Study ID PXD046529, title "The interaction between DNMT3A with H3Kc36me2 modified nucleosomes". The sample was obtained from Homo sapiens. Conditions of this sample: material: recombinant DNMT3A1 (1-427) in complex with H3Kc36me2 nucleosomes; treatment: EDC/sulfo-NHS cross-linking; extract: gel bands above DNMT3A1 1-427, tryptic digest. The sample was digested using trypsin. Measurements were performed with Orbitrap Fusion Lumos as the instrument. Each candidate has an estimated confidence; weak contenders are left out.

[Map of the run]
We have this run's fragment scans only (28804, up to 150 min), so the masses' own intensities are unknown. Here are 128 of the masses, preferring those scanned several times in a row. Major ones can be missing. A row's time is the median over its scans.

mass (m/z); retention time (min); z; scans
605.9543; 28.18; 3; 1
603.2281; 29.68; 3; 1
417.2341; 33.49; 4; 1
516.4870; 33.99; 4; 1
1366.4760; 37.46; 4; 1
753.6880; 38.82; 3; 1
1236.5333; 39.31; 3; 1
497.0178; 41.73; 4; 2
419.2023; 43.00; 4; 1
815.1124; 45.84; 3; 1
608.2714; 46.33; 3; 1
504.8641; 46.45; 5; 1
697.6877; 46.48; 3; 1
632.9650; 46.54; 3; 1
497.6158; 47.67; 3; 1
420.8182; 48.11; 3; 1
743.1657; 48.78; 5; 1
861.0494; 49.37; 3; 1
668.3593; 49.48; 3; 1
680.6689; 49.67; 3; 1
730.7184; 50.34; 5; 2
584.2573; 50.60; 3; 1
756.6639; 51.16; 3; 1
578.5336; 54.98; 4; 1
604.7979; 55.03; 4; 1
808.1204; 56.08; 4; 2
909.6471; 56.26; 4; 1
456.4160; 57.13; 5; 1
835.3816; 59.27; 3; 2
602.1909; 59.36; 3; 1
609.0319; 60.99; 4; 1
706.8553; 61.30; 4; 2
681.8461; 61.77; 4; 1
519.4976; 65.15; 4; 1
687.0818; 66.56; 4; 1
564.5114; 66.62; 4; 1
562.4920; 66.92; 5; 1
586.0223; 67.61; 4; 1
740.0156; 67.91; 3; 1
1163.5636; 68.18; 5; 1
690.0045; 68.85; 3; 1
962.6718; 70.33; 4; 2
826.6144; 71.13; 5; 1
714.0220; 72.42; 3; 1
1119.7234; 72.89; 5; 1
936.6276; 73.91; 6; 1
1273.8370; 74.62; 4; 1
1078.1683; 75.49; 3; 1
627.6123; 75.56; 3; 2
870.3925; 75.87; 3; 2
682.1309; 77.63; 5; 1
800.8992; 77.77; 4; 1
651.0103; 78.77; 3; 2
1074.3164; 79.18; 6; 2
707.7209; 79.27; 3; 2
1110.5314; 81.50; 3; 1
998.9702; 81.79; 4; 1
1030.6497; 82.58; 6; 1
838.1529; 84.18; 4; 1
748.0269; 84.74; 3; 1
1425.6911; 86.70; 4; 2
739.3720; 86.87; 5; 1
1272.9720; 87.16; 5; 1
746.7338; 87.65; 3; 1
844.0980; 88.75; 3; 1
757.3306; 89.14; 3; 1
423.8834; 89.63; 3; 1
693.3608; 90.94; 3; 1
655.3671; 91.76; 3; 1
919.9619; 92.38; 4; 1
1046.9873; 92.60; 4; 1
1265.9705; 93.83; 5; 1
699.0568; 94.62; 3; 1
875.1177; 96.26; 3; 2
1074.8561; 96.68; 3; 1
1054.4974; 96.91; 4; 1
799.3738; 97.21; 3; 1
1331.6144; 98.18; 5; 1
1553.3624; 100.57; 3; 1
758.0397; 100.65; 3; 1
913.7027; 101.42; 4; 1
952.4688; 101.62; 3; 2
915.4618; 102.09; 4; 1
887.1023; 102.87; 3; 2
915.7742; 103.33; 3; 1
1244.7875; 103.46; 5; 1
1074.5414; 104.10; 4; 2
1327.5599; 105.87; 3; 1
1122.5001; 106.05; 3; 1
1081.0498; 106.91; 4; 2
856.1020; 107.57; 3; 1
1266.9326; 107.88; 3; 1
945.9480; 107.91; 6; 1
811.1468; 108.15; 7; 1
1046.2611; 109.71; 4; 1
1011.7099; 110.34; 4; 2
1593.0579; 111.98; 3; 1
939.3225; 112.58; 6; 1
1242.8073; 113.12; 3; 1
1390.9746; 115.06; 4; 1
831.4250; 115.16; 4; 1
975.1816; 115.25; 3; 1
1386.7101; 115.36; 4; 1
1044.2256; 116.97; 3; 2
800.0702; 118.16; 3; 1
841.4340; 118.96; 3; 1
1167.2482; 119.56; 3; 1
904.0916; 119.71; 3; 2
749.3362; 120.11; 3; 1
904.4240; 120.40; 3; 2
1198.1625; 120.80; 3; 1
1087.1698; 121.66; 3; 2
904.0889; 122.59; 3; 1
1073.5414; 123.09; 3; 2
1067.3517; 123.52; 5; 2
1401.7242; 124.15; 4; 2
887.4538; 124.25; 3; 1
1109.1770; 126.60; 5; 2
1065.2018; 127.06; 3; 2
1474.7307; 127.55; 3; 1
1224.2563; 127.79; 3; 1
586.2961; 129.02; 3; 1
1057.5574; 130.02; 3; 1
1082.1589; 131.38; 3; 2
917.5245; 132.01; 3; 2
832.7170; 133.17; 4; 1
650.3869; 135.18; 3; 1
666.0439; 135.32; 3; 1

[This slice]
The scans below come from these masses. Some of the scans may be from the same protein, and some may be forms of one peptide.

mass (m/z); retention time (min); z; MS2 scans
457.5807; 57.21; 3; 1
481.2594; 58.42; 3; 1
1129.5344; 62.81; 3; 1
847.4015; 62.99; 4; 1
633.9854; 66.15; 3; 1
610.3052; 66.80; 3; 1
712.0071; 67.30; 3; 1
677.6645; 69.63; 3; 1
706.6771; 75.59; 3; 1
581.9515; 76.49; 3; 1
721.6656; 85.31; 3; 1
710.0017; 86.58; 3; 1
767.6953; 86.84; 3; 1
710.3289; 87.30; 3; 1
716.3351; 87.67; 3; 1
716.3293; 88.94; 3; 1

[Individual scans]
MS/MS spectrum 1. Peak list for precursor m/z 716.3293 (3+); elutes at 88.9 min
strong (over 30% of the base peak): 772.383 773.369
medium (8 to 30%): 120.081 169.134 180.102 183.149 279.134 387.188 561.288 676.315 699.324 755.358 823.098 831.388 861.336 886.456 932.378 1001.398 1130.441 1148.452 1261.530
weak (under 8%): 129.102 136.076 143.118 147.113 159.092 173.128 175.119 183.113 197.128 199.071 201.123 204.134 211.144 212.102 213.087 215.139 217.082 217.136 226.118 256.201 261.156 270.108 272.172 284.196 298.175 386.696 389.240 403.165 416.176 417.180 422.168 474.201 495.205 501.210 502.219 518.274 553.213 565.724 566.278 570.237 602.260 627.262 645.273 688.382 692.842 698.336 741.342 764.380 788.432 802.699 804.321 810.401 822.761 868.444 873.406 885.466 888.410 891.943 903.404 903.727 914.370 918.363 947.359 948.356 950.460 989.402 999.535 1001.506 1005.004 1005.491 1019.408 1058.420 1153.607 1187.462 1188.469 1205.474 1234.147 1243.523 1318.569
Fragment matches:
y1: 147.113
y3: 389.240
y5: 561.288
y6: 676.315
y7: 773.369
y7(2+): 387.188
y8: 886.456
y9: 999.535
b4: 403.165
b5: 474.201
b6: 602.260
b8: 804.321
b9: 861.336
b10: 932.378
b11: 1019.408
b12: 1148.452
b13: 1261.530
y1-18: 129.102
y7-18: 755.358
y8-18: 868.444
b10-18: 914.370
b11-18: 1001.398
b12-18: 1130.441
b13-18: 1243.523
int LP-28: 183.149
int SE-18: 199.071
int LP: 211.144
int PN(deam): 213.087
int SE: 217.082
int PN(deam)G: 270.108
int PN(deam)GDLE: 627.262
Proposed sequence: SPSMAQDSGASELLPN(deam)GDLEK
Probability correct: 99%

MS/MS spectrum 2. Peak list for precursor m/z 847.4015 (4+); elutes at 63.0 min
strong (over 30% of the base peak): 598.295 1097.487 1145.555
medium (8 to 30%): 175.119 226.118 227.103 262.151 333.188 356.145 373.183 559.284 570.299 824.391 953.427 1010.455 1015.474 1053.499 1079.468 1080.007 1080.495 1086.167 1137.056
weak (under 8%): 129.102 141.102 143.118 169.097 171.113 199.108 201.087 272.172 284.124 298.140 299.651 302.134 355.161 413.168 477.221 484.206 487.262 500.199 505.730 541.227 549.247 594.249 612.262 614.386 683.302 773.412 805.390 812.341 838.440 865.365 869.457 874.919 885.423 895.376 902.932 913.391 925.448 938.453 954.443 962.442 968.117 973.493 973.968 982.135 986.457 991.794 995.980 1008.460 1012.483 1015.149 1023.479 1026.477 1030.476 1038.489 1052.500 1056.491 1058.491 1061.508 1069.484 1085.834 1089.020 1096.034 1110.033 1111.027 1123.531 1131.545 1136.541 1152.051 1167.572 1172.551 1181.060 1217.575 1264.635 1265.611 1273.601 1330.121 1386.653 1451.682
Fragment matches: no ion series assigned
Proposed sequence: none found

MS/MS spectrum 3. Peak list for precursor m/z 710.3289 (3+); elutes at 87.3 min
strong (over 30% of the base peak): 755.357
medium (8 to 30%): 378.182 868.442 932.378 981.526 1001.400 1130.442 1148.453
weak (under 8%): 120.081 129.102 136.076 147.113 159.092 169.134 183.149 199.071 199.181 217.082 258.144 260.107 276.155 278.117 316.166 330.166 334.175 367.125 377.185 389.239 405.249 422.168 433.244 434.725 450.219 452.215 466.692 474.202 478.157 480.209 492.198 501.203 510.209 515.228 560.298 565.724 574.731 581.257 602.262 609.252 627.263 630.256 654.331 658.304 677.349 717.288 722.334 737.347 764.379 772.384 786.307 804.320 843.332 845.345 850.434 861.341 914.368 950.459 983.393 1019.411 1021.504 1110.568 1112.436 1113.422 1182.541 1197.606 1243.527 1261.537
Compared with scan 1, the neutral mass is about 18.00 Da lighter. Shared peaks include scan 1's b8, b9, b10, b11, b12, b13, y1 and y3. Moved by the same mass, divided by the ion's charge: that scan's y6 to 658.304, y7 to 755.357, y7(2+) to 378.182, y8 to 868.442, y9 to 981.526.
Fragment matches:
y1: 147.113
y2: 276.155
y3: 389.239
y6: 658.304
y7: 755.357
y7(2+): 378.182
y8: 868.442
y8(2+): 434.725
y9: 981.526
y10: 1110.568
y11: 1197.606
b5: 474.202
b6: 602.262
b7: 717.288
b8: 804.320
b9: 861.341
b10: 932.378
b11: 1019.411
b12: 1148.453
b13: 1261.537
y1-18: 129.102
y2-18: 258.144
y7-18: 737.347
y8-18: 850.434
y13-18(2+): 654.331
b8-18: 786.307
b9-18: 843.332
b10-18: 914.368
b11-18: 1001.400
b12-18: 1130.442
b13-18: 1243.527
int SE-18: 199.071
int SE: 217.082
int SEL: 330.166
int PN(-nh3)GD: 367.125
int PN(-nh3)GDL: 480.209
int PSMAQ: 515.228
int PN(-nh3)GDLE: 609.252
int PSMAQD: 630.256
Proposed sequence: SPSMAQDSGASELLPN(-nh3)GDLEK
Probability correct: 70%

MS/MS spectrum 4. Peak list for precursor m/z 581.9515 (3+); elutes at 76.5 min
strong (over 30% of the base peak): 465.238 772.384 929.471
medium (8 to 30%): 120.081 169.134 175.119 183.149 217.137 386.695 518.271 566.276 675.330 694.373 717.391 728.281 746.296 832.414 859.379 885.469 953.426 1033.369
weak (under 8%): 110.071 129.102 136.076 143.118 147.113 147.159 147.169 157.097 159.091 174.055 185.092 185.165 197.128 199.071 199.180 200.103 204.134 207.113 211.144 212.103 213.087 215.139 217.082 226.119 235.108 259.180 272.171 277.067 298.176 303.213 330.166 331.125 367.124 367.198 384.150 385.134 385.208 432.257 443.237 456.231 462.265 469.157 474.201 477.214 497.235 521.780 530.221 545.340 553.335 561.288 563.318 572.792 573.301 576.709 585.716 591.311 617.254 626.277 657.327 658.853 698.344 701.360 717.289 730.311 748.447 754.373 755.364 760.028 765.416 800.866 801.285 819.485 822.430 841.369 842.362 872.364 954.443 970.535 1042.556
Fragment matches:
y1: 147.113
y5: 561.288
y6: 675.330
y7: 772.384
y7(2+): 386.695
y8: 885.469
y8(2+): 443.237
b2: 200.103
b6: 530.221
b7: 617.254
b8: 746.296
b9: 859.379
y1-18: 129.102
y6-18: 657.327
y7-18: 754.373
y7-17: 755.364
b4-18: 384.150
b4-17: 385.134
b8-18: 728.281
b9-18: 841.369
int SEL: 330.166
int QDS: 331.125
int PNGDL: 497.235
int PNGDLE: 626.277
Proposed sequence: AQDSGASELLPNGDLEK
Probability correct: 99%

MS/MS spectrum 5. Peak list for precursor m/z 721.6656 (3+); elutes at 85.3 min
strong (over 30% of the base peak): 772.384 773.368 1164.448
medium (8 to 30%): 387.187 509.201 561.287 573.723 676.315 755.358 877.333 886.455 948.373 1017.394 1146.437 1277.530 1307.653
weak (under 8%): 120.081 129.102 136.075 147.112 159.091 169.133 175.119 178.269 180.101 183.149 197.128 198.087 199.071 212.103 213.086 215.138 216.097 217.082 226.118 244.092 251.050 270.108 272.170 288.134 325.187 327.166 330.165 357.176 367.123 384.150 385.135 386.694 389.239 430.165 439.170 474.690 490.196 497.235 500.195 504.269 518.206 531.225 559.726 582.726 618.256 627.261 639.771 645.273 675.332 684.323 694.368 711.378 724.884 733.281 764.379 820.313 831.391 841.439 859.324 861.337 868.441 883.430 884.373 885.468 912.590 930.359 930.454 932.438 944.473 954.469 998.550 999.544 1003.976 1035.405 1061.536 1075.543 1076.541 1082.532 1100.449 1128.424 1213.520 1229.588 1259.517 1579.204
Relative to scan 1, this peptide measures about 16.01 Da heavier. Shared peaks include scan 1's y1, y3, y5, y6, y7, y7(2+), y8 and y9. Shifted by that mass: that scan's b6 to 618.256, b8 to 820.313, b9 to 877.333, b10 to 948.373, b11 to 1035.405.
Fragment matches:
y1: 147.112
y3: 389.239
y4: 504.269
y5: 561.287
y6: 676.315
y7: 773.368
y7(2+): 387.187
y8: 886.455
y9: 999.544
b5: 490.196
b6: 618.256
b7: 733.281
b8: 820.313
b9: 877.333
b10: 948.373
b11: 1035.405
b12: 1164.448
b13: 1277.530
y1-18: 129.102
y7-18: 755.358
y8-18: 868.441
b9-18: 859.324
b10-64: 884.373
b10-18: 930.359
b11-18: 1017.394
b12-64: 1100.449
b12-18: 1146.437
b13-18: 1259.517
int SGA-18: 198.087
int SE-18: 199.071
int PN(deam): 213.086
int SGA: 216.097
int SE: 217.082
int QD: 244.092
int PN(deam)G: 270.108
int SEL: 330.165
int PN(deam)GD: 385.135
int PSM(ox)AQ: 531.225
int PN(deam)GDLE: 627.261
Proposed sequence: SPSM(ox)AQDSGASELLPN(deam)GDLEK
Probability correct: 80%
Other candidates: SP(ox)SMAQDSGASELLPN(deam)GDLEK, 15%; PSSM(ox)AQDSGASELLPN(deam)GDLEK, 5%

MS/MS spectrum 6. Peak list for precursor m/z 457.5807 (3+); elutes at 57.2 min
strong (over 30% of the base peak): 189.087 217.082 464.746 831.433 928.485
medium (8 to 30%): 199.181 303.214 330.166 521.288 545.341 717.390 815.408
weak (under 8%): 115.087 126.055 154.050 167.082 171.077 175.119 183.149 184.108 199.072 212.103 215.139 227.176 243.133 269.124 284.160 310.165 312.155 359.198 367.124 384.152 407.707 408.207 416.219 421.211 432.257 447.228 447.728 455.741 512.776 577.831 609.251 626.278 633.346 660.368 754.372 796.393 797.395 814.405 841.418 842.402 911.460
Fragment matches:
y1: 175.119
y2: 303.214
y3: 432.257
y4: 545.341
y5: 660.368
y6: 717.390
y6(2+): 359.198
y7: 831.433
y7(2+): 416.219
y8: 928.485
y8(2+): 464.746
y9(2+): 521.288
y10(2+): 577.831
b2: 217.082
b3: 330.166
y7-17: 814.405
y7-17(2+): 407.707
y8-17: 911.460
y8-18(2+): 455.741
y9-17(2+): 512.776
y11-18(2+): 633.346
b2-18: 199.072
b3-18: 312.155
a2: 189.087
int PN-28: 184.108
int LL-28: 199.181
int PN: 212.103
int EL-28: 215.139
int LL: 227.176
int EL: 243.133
int PNG: 269.124
int PNGD: 384.152
int PNGDLE: 626.278
Proposed sequence: SELLPNGDLEKR
Probability correct: 99%

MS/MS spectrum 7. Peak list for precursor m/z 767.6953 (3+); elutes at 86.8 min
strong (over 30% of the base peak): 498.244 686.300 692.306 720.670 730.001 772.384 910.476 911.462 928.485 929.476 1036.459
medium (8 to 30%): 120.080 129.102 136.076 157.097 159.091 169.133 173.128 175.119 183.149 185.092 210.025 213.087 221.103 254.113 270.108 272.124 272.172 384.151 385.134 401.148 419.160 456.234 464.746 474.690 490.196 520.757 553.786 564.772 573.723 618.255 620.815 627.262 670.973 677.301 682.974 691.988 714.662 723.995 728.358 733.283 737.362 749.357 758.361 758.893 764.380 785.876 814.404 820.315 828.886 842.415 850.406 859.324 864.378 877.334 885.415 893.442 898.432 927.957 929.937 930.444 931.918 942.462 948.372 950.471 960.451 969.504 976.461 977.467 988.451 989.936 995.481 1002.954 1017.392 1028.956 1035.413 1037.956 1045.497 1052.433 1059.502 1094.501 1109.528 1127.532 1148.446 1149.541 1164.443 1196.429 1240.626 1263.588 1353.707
Fragment matches: no ion series assigned
Proposed sequence: no reliable match

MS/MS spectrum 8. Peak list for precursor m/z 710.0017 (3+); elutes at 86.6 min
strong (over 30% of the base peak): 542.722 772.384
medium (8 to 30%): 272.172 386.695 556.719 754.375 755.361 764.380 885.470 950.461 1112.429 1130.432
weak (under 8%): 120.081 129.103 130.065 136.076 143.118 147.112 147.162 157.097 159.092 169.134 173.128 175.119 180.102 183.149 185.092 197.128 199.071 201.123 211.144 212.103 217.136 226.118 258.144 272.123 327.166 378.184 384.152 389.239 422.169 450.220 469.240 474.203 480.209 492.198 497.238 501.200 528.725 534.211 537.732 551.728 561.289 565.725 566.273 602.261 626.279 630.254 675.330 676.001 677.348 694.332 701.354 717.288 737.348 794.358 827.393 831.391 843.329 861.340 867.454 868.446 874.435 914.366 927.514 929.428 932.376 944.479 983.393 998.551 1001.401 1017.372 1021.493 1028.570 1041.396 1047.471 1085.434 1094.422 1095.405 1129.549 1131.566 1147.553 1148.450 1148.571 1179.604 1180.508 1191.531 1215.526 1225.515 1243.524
Fragment matches: no ion series assigned
Proposed sequence: not identified

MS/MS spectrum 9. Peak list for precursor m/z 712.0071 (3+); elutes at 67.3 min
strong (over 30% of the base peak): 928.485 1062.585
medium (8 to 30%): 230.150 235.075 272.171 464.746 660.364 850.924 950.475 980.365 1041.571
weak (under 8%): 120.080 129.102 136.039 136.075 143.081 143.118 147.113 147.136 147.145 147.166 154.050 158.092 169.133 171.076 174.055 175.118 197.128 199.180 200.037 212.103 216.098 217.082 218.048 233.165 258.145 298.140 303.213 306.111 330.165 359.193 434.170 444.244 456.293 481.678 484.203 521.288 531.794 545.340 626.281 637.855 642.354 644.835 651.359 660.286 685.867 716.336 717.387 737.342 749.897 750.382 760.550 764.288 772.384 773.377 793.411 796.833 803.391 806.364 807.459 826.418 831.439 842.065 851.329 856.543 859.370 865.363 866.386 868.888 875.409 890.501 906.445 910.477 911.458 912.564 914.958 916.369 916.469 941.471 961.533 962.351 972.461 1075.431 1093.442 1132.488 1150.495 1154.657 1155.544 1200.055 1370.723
Compared with scan 6, this peptide measures about 763.28 Da heavier. Shared peaks include that scan's y4, y5, y6, y6(2+), y7, y8, y8(2+) and y9(2+). Moved by the same mass: that scan's b2 to 980.365 (b10 here), b3 to 1093.442 (b11 here).
Fragment matches:
y1: 175.118
y2: 303.213
y4: 545.340
y5: 660.364
y6: 717.387
y6(2+): 359.193
y7: 831.439
y8: 928.485
y8(2+): 464.746
y9: 1041.571
y9(2+): 521.288
y10: 1154.657
y11(2+): 642.354
y12: 1370.723
y12(2+): 685.867
y14(2+): 749.897
y15(2+): 793.411
y16(2+): 850.924
y17(2+): 914.958
y18(2+): 950.475
b2: 235.075
b3: 306.111
b4: 434.170
b8: 764.288
b9: 851.329
b10: 980.365
b11: 1093.442
y1-17: 158.092
y8-18: 910.477
y8-17: 911.458
y17-17(2+): 906.445
y18-18(2+): 941.471
b2-64: 171.076
b10-64: 916.369
b10-18: 962.351
b11-18: 1075.431
int PN: 212.103
int SGA: 216.098
int SE: 217.082
int EK-28: 230.150
int EK: 258.145
int SEL: 330.165
int PNGDLE: 626.281
Proposed sequence: SM(ox)AQDSGASELLPNGDLEKR
Probability correct: 99%

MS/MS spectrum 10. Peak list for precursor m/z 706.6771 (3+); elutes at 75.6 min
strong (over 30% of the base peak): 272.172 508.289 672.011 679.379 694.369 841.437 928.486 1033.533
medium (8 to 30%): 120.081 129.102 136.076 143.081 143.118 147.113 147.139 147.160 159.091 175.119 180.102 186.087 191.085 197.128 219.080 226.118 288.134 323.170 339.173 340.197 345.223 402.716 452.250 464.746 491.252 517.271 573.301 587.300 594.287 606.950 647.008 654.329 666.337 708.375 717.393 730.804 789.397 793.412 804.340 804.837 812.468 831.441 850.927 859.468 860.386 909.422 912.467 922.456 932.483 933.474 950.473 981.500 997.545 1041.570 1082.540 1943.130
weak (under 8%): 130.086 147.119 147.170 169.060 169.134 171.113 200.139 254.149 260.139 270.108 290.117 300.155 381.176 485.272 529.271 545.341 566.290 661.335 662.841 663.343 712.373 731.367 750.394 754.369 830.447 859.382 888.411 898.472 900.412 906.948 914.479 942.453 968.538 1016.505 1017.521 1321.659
Compared with scan 9, the neutral mass is about 15.99 Da lighter. Shared peaks include scan 9's y4, y6, y8, y8(2+), y9, y15(2+), y16(2+) and y18(2+). Moved by the same mass: that scan's b2 to 219.080, b3 to 290.117.
Fragment matches:
y1: 175.119
y4: 545.341
y6: 717.393
y8: 928.486
y8(2+): 464.746
y9: 1041.570
y15(2+): 793.412
y16(2+): 850.927
y18(2+): 950.473
b2: 219.080
b3: 290.117
a2: 191.085
Proposed sequence: SMAQDSGASELLPNGDLEKR
Probability correct: 99%

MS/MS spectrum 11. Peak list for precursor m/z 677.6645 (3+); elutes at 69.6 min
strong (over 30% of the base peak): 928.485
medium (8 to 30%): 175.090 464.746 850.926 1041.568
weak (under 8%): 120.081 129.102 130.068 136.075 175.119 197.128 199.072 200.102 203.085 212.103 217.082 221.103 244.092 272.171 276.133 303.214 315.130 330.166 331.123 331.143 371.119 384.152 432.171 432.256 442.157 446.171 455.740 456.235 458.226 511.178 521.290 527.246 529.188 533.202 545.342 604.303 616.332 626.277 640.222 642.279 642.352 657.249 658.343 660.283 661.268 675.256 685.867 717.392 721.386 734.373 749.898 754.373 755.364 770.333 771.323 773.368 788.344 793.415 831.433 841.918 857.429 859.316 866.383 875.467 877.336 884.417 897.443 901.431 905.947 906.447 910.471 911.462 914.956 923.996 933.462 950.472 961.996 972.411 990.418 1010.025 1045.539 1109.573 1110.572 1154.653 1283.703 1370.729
Relative to scan 10, the neutral mass is about 87.04 Da lighter. The peaks in common include scan 10's y4, y6, y8, y8(2+), y9, y15(2+), y16(2+) and y18(2+). Moved by the same mass: scan 10's b3 to 203.085 (b2 here).
Fragment matches:
y1: 175.119
y2: 303.214
y3: 432.256
y4: 545.342
y6: 717.392
y7: 831.433
y8: 928.485
y8(2+): 464.746
y9: 1041.568
y9(2+): 521.290
y10: 1154.653
y11: 1283.703
y11(2+): 642.352
y12: 1370.729
y12(2+): 685.867
y13(2+): 721.386
y14(2+): 749.898
y15(2+): 793.415
y16(2+): 850.926
y17(2+): 914.956
y18(2+): 950.472
b2: 203.085
b3: 331.143
b4: 446.171
b5: 533.202
b7: 661.268
b9: 877.336
b10: 990.418
y8-18: 910.471
y8-17: 911.462
y8-18(2+): 455.740
y8-17(2+): 456.235
y16-18(2+): 841.918
y17-18(2+): 905.947
y17-17(2+): 906.447
b10-18: 972.411
a2: 175.090
int SE-18: 199.072
int AQ: 200.102
int PN: 212.103
int SE: 217.082
int QD: 244.092
int AQD: 315.130
int SEL: 330.166
int QDS: 331.123
int PNGD: 384.152
int PNGDLE: 626.277
Proposed sequence: MAQDSGASELLPNGDLEKR
Probability correct: 99%

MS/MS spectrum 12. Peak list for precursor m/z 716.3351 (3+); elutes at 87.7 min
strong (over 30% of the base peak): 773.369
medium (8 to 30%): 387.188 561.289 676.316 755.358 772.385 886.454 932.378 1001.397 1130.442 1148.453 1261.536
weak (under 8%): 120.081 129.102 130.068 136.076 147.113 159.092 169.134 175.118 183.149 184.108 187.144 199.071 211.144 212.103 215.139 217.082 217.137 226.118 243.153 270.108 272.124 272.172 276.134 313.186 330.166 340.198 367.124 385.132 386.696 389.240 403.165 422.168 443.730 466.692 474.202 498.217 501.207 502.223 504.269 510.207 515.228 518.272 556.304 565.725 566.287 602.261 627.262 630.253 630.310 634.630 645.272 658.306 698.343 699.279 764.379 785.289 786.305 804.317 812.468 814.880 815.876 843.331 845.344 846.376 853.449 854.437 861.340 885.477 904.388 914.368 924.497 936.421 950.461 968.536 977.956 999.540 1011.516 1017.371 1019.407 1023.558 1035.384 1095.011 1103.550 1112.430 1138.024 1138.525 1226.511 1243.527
The same precursor as scan 1. The peaks in common include scan 1's y1, y3, y5, y6, y7, y7(2+), y8 and y9.
Fragment matches:
y1: 147.113
y3: 389.240
y4: 504.269
y5: 561.289
y6: 676.316
y7: 773.369
y7(2+): 387.188
y8: 886.454
y8(2+): 443.730
y9: 999.540
b3: 272.124
b4: 403.165
b5: 474.202
b6: 602.261
b8: 804.317
b9: 861.340
b10: 932.378
b11: 1019.407
b12: 1148.453
b13: 1261.536
y1-18: 129.102
y2-17(2+): 130.068
y6-18: 658.306
y7-18: 755.358
b7-18: 699.279
b8-18: 786.305
b9-18: 843.331
b10-18: 914.368
b11-18: 1001.397
b12-18: 1130.442
b13-18: 1243.527
a10: 904.388
int LP-28: 183.149
int SE-18: 199.071
int LP: 211.144
int SE: 217.082
int PN(deam)G: 270.108
int SEL: 330.166
int PN(deam)GDL: 498.217
int PSMAQ: 515.228
int PN(deam)GDLE: 627.262
int PSMAQD: 630.253
Proposed sequence: SPSMAQDSGASELLPN(deam)GDLEK
Probability correct: 98%

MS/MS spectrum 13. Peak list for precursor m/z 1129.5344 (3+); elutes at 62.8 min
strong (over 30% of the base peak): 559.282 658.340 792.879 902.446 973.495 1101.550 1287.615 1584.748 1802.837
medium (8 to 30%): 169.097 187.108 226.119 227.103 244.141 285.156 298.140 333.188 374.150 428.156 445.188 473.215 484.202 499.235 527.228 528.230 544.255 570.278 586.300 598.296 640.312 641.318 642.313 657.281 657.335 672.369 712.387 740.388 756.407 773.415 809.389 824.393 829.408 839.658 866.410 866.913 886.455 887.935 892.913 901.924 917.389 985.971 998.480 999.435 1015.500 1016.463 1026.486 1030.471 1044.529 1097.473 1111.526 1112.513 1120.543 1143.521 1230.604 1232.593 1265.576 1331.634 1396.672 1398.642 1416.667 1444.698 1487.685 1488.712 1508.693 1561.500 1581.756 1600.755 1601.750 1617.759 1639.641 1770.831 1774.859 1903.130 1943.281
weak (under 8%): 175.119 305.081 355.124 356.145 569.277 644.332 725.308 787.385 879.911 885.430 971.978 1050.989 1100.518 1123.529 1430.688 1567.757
Fragment matches: no ion series assigned
Proposed sequence: not identified

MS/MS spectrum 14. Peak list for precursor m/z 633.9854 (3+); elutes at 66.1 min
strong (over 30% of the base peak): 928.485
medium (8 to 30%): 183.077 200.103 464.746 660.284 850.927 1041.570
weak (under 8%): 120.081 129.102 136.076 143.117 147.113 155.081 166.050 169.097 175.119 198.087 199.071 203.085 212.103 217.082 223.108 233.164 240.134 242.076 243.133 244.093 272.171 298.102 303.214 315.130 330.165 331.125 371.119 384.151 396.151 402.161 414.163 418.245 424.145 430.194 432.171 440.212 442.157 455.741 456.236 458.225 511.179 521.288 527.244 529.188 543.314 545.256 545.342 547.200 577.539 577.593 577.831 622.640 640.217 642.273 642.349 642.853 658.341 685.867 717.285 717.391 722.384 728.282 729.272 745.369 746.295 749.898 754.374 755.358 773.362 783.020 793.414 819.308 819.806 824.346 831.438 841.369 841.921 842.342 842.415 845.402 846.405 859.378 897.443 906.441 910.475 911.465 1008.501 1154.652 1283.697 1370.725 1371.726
Relative to scan 11, this peptide measures about 131.04 Da lighter. Shared peaks include that scan's y10, y11, y11(2+), y12, y12(2+), y14(2+), y15(2+) and y16(2+). Moved by the same mass: scan 11's b3 to 200.103 (b2 here), b4 to 315.130 (b3 here), b5 to 402.161 (b4 here), b9 to 746.295 (b8 here), b10 to 859.378 (b9 here).
Fragment matches:
y1: 175.119
y2: 303.214
y4: 545.342
y6: 717.391
y7: 831.438
y8: 928.485
y8(2+): 464.746
y9: 1041.570
y9(2+): 521.288
y10: 1154.652
y10(2+): 577.831
y11: 1283.697
y11(2+): 642.349
y12: 1370.725
y12(2+): 685.867
y14(2+): 749.898
y15(2+): 793.414
y16(2+): 850.927
b2: 200.103
b3: 315.130
b4: 402.161
b8: 746.295
b9: 859.378
y8-18: 910.475
y8-17: 911.465
y8-18(2+): 455.741
y8-17(2+): 456.236
y16-18(2+): 841.921
y16-17(2+): 842.415
y17-17(2+): 906.441
b2-17: 183.077
b3-17: 298.102
b4-18: 384.151
b5-17: 442.157
b8-18: 728.282
b8-17: 729.272
b9-18: 841.369
int SE-18: 199.071
int PN: 212.103
int SE: 217.082
int EL: 243.133
int QD: 244.093
int SEL: 330.165
int QDS: 331.125
y11(2+) M+1: 642.853
y12 M+1: 1371.726
Proposed sequence: AQDSGASELLPNGDLEKR
Probability correct: 99%

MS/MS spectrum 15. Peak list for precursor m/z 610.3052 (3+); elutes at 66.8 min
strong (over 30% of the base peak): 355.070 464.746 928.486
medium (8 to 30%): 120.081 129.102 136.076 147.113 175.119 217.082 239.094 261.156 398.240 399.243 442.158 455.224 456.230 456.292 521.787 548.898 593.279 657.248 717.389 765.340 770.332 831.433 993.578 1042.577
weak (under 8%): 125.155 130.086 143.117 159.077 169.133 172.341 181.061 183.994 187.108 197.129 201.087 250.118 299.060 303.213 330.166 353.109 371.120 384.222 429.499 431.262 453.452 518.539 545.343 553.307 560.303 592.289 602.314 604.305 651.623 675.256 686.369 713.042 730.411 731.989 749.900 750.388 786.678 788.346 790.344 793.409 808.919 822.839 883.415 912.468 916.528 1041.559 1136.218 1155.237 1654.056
Against scan 14, this peptide measures about 71.04 Da lighter. The peaks in common include that scan's y4, y6, y7, y8, y8(2+), y9, y14(2+) and y15(2+). Shifted by that mass: that scan's b8 to 675.256 (b7 here), b9 to 788.346 (b8 here).
Fragment matches:
y1: 175.119
y2: 303.213
y4: 545.343
y6: 717.389
y7: 831.433
y8: 928.486
y8(2+): 464.746
y9: 1041.559
y14(2+): 749.900
y15(2+): 793.409
b7: 675.256
b8: 788.346
y8-17(2+): 456.230
b4-17: 371.120
b5-17: 442.158
b7-18: 657.248
b8-18: 770.332
b9-18: 883.415
p-18(3+): 604.305
int SEL: 330.166
Proposed sequence: QDSGASELLPNGDLEKR
Probability correct: 99%

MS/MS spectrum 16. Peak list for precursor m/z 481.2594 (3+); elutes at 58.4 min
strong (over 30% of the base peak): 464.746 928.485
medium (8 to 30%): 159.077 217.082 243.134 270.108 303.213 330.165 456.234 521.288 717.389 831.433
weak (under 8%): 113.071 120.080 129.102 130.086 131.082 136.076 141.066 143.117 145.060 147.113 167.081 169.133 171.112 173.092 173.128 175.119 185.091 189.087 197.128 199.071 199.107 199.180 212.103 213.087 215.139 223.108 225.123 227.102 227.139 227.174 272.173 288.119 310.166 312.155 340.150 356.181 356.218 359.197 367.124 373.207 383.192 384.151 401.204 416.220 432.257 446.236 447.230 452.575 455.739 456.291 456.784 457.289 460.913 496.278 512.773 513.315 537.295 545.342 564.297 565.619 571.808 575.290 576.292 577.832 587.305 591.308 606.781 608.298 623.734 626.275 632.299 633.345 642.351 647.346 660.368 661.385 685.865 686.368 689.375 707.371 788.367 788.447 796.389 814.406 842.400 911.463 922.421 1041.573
Relative to scan 6, this peptide measures about 71.04 Da heavier. Shared peaks include scan 6's y6, y6(2+), y7, y7(2+), y8, y8(2+), y9(2+) and y10(2+). Moved by the same mass: scan 6's b2 to 288.119 (b3 here), b3 to 401.204 (b4 here).
Fragment matches:
y1: 175.119
y2: 303.213
y3: 432.257
y4: 545.342
y5: 660.368
y6: 717.389
y6(2+): 359.197
y7: 831.433
y7(2+): 416.220
y8: 928.485
y8(2+): 464.746
y9: 1041.573
y9(2+): 521.288
y10(2+): 577.832
y11(2+): 642.351
y12(2+): 685.865
b2: 159.077
b3: 288.119
b4: 401.204
y7-17: 814.406
y8-17: 911.463
y8-18(2+): 455.739
y8-17(2+): 456.234
y9-17(2+): 512.773
y11-18(2+): 633.345
b2-18: 141.066
b3-18: 270.108
b4-18: 383.192
b5-18: 496.278
b7-18: 707.371
a2: 131.082
a4: 373.207
int SE-28: 189.087
int SE-18: 199.071
int LL-28: 199.180
int PN: 212.103
int EL-28: 215.139
int SE: 217.082
int EL-18: 225.123
int LL: 227.174
int EL: 243.134
int SEL-18: 312.155
int SEL: 330.165
int ELL: 356.218
int PNGD: 384.151
int PNGDLE: 626.275
y12(2+) M+1: 686.368
Proposed sequence: ASELLPNGDLEKR
Probability correct: 99%

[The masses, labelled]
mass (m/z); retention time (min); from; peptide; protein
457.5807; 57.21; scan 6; SELLPNGDLEKR; DNMT3A
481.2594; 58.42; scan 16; ASELLPNGDLEKR; DNMT3A
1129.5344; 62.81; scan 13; unassigned; -
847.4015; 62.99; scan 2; unassigned; -
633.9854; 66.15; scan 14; AQDSGASELLPNGDLEKR; DNMT3A
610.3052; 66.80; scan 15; QDSGASELLPNGDLEKR; DNMT3A
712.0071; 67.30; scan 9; SM(ox)AQDSGASELLPNGDLEKR; DNMT3A
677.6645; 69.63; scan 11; MAQDSGASELLPNGDLEKR; DNMT3A
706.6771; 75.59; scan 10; SMAQDSGASELLPNGDLEKR; DNMT3A
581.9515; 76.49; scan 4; AQDSGASELLPNGDLEK; DNMT3A
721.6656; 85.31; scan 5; SPSM(ox)AQDSGASELLPN(deam)GDLEK (site uncertain); DNMT3A
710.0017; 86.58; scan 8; unassigned; -
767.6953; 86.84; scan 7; unassigned; -
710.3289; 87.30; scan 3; SPSMAQDSGASELLPN(-nh3)GDLEK (uncertain); DNMT3A, if the peptide is right
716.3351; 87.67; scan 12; SPSMAQDSGASELLPN(deam)GDLEK; DNMT3A
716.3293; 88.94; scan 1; SPSMAQDSGASELLPN(deam)GDLEK; DNMT3A

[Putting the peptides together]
- Scans 1, 4, 5, 6, 9, 10, 11, 12, 14, 15 and 16: 8 peptides of DNA (cytosine-5)-methyltransferase 3A (DNMT3A, Q9Y6K1). These scans cover residues 75-96 of its 912 residues. Scan 3 may belong here too.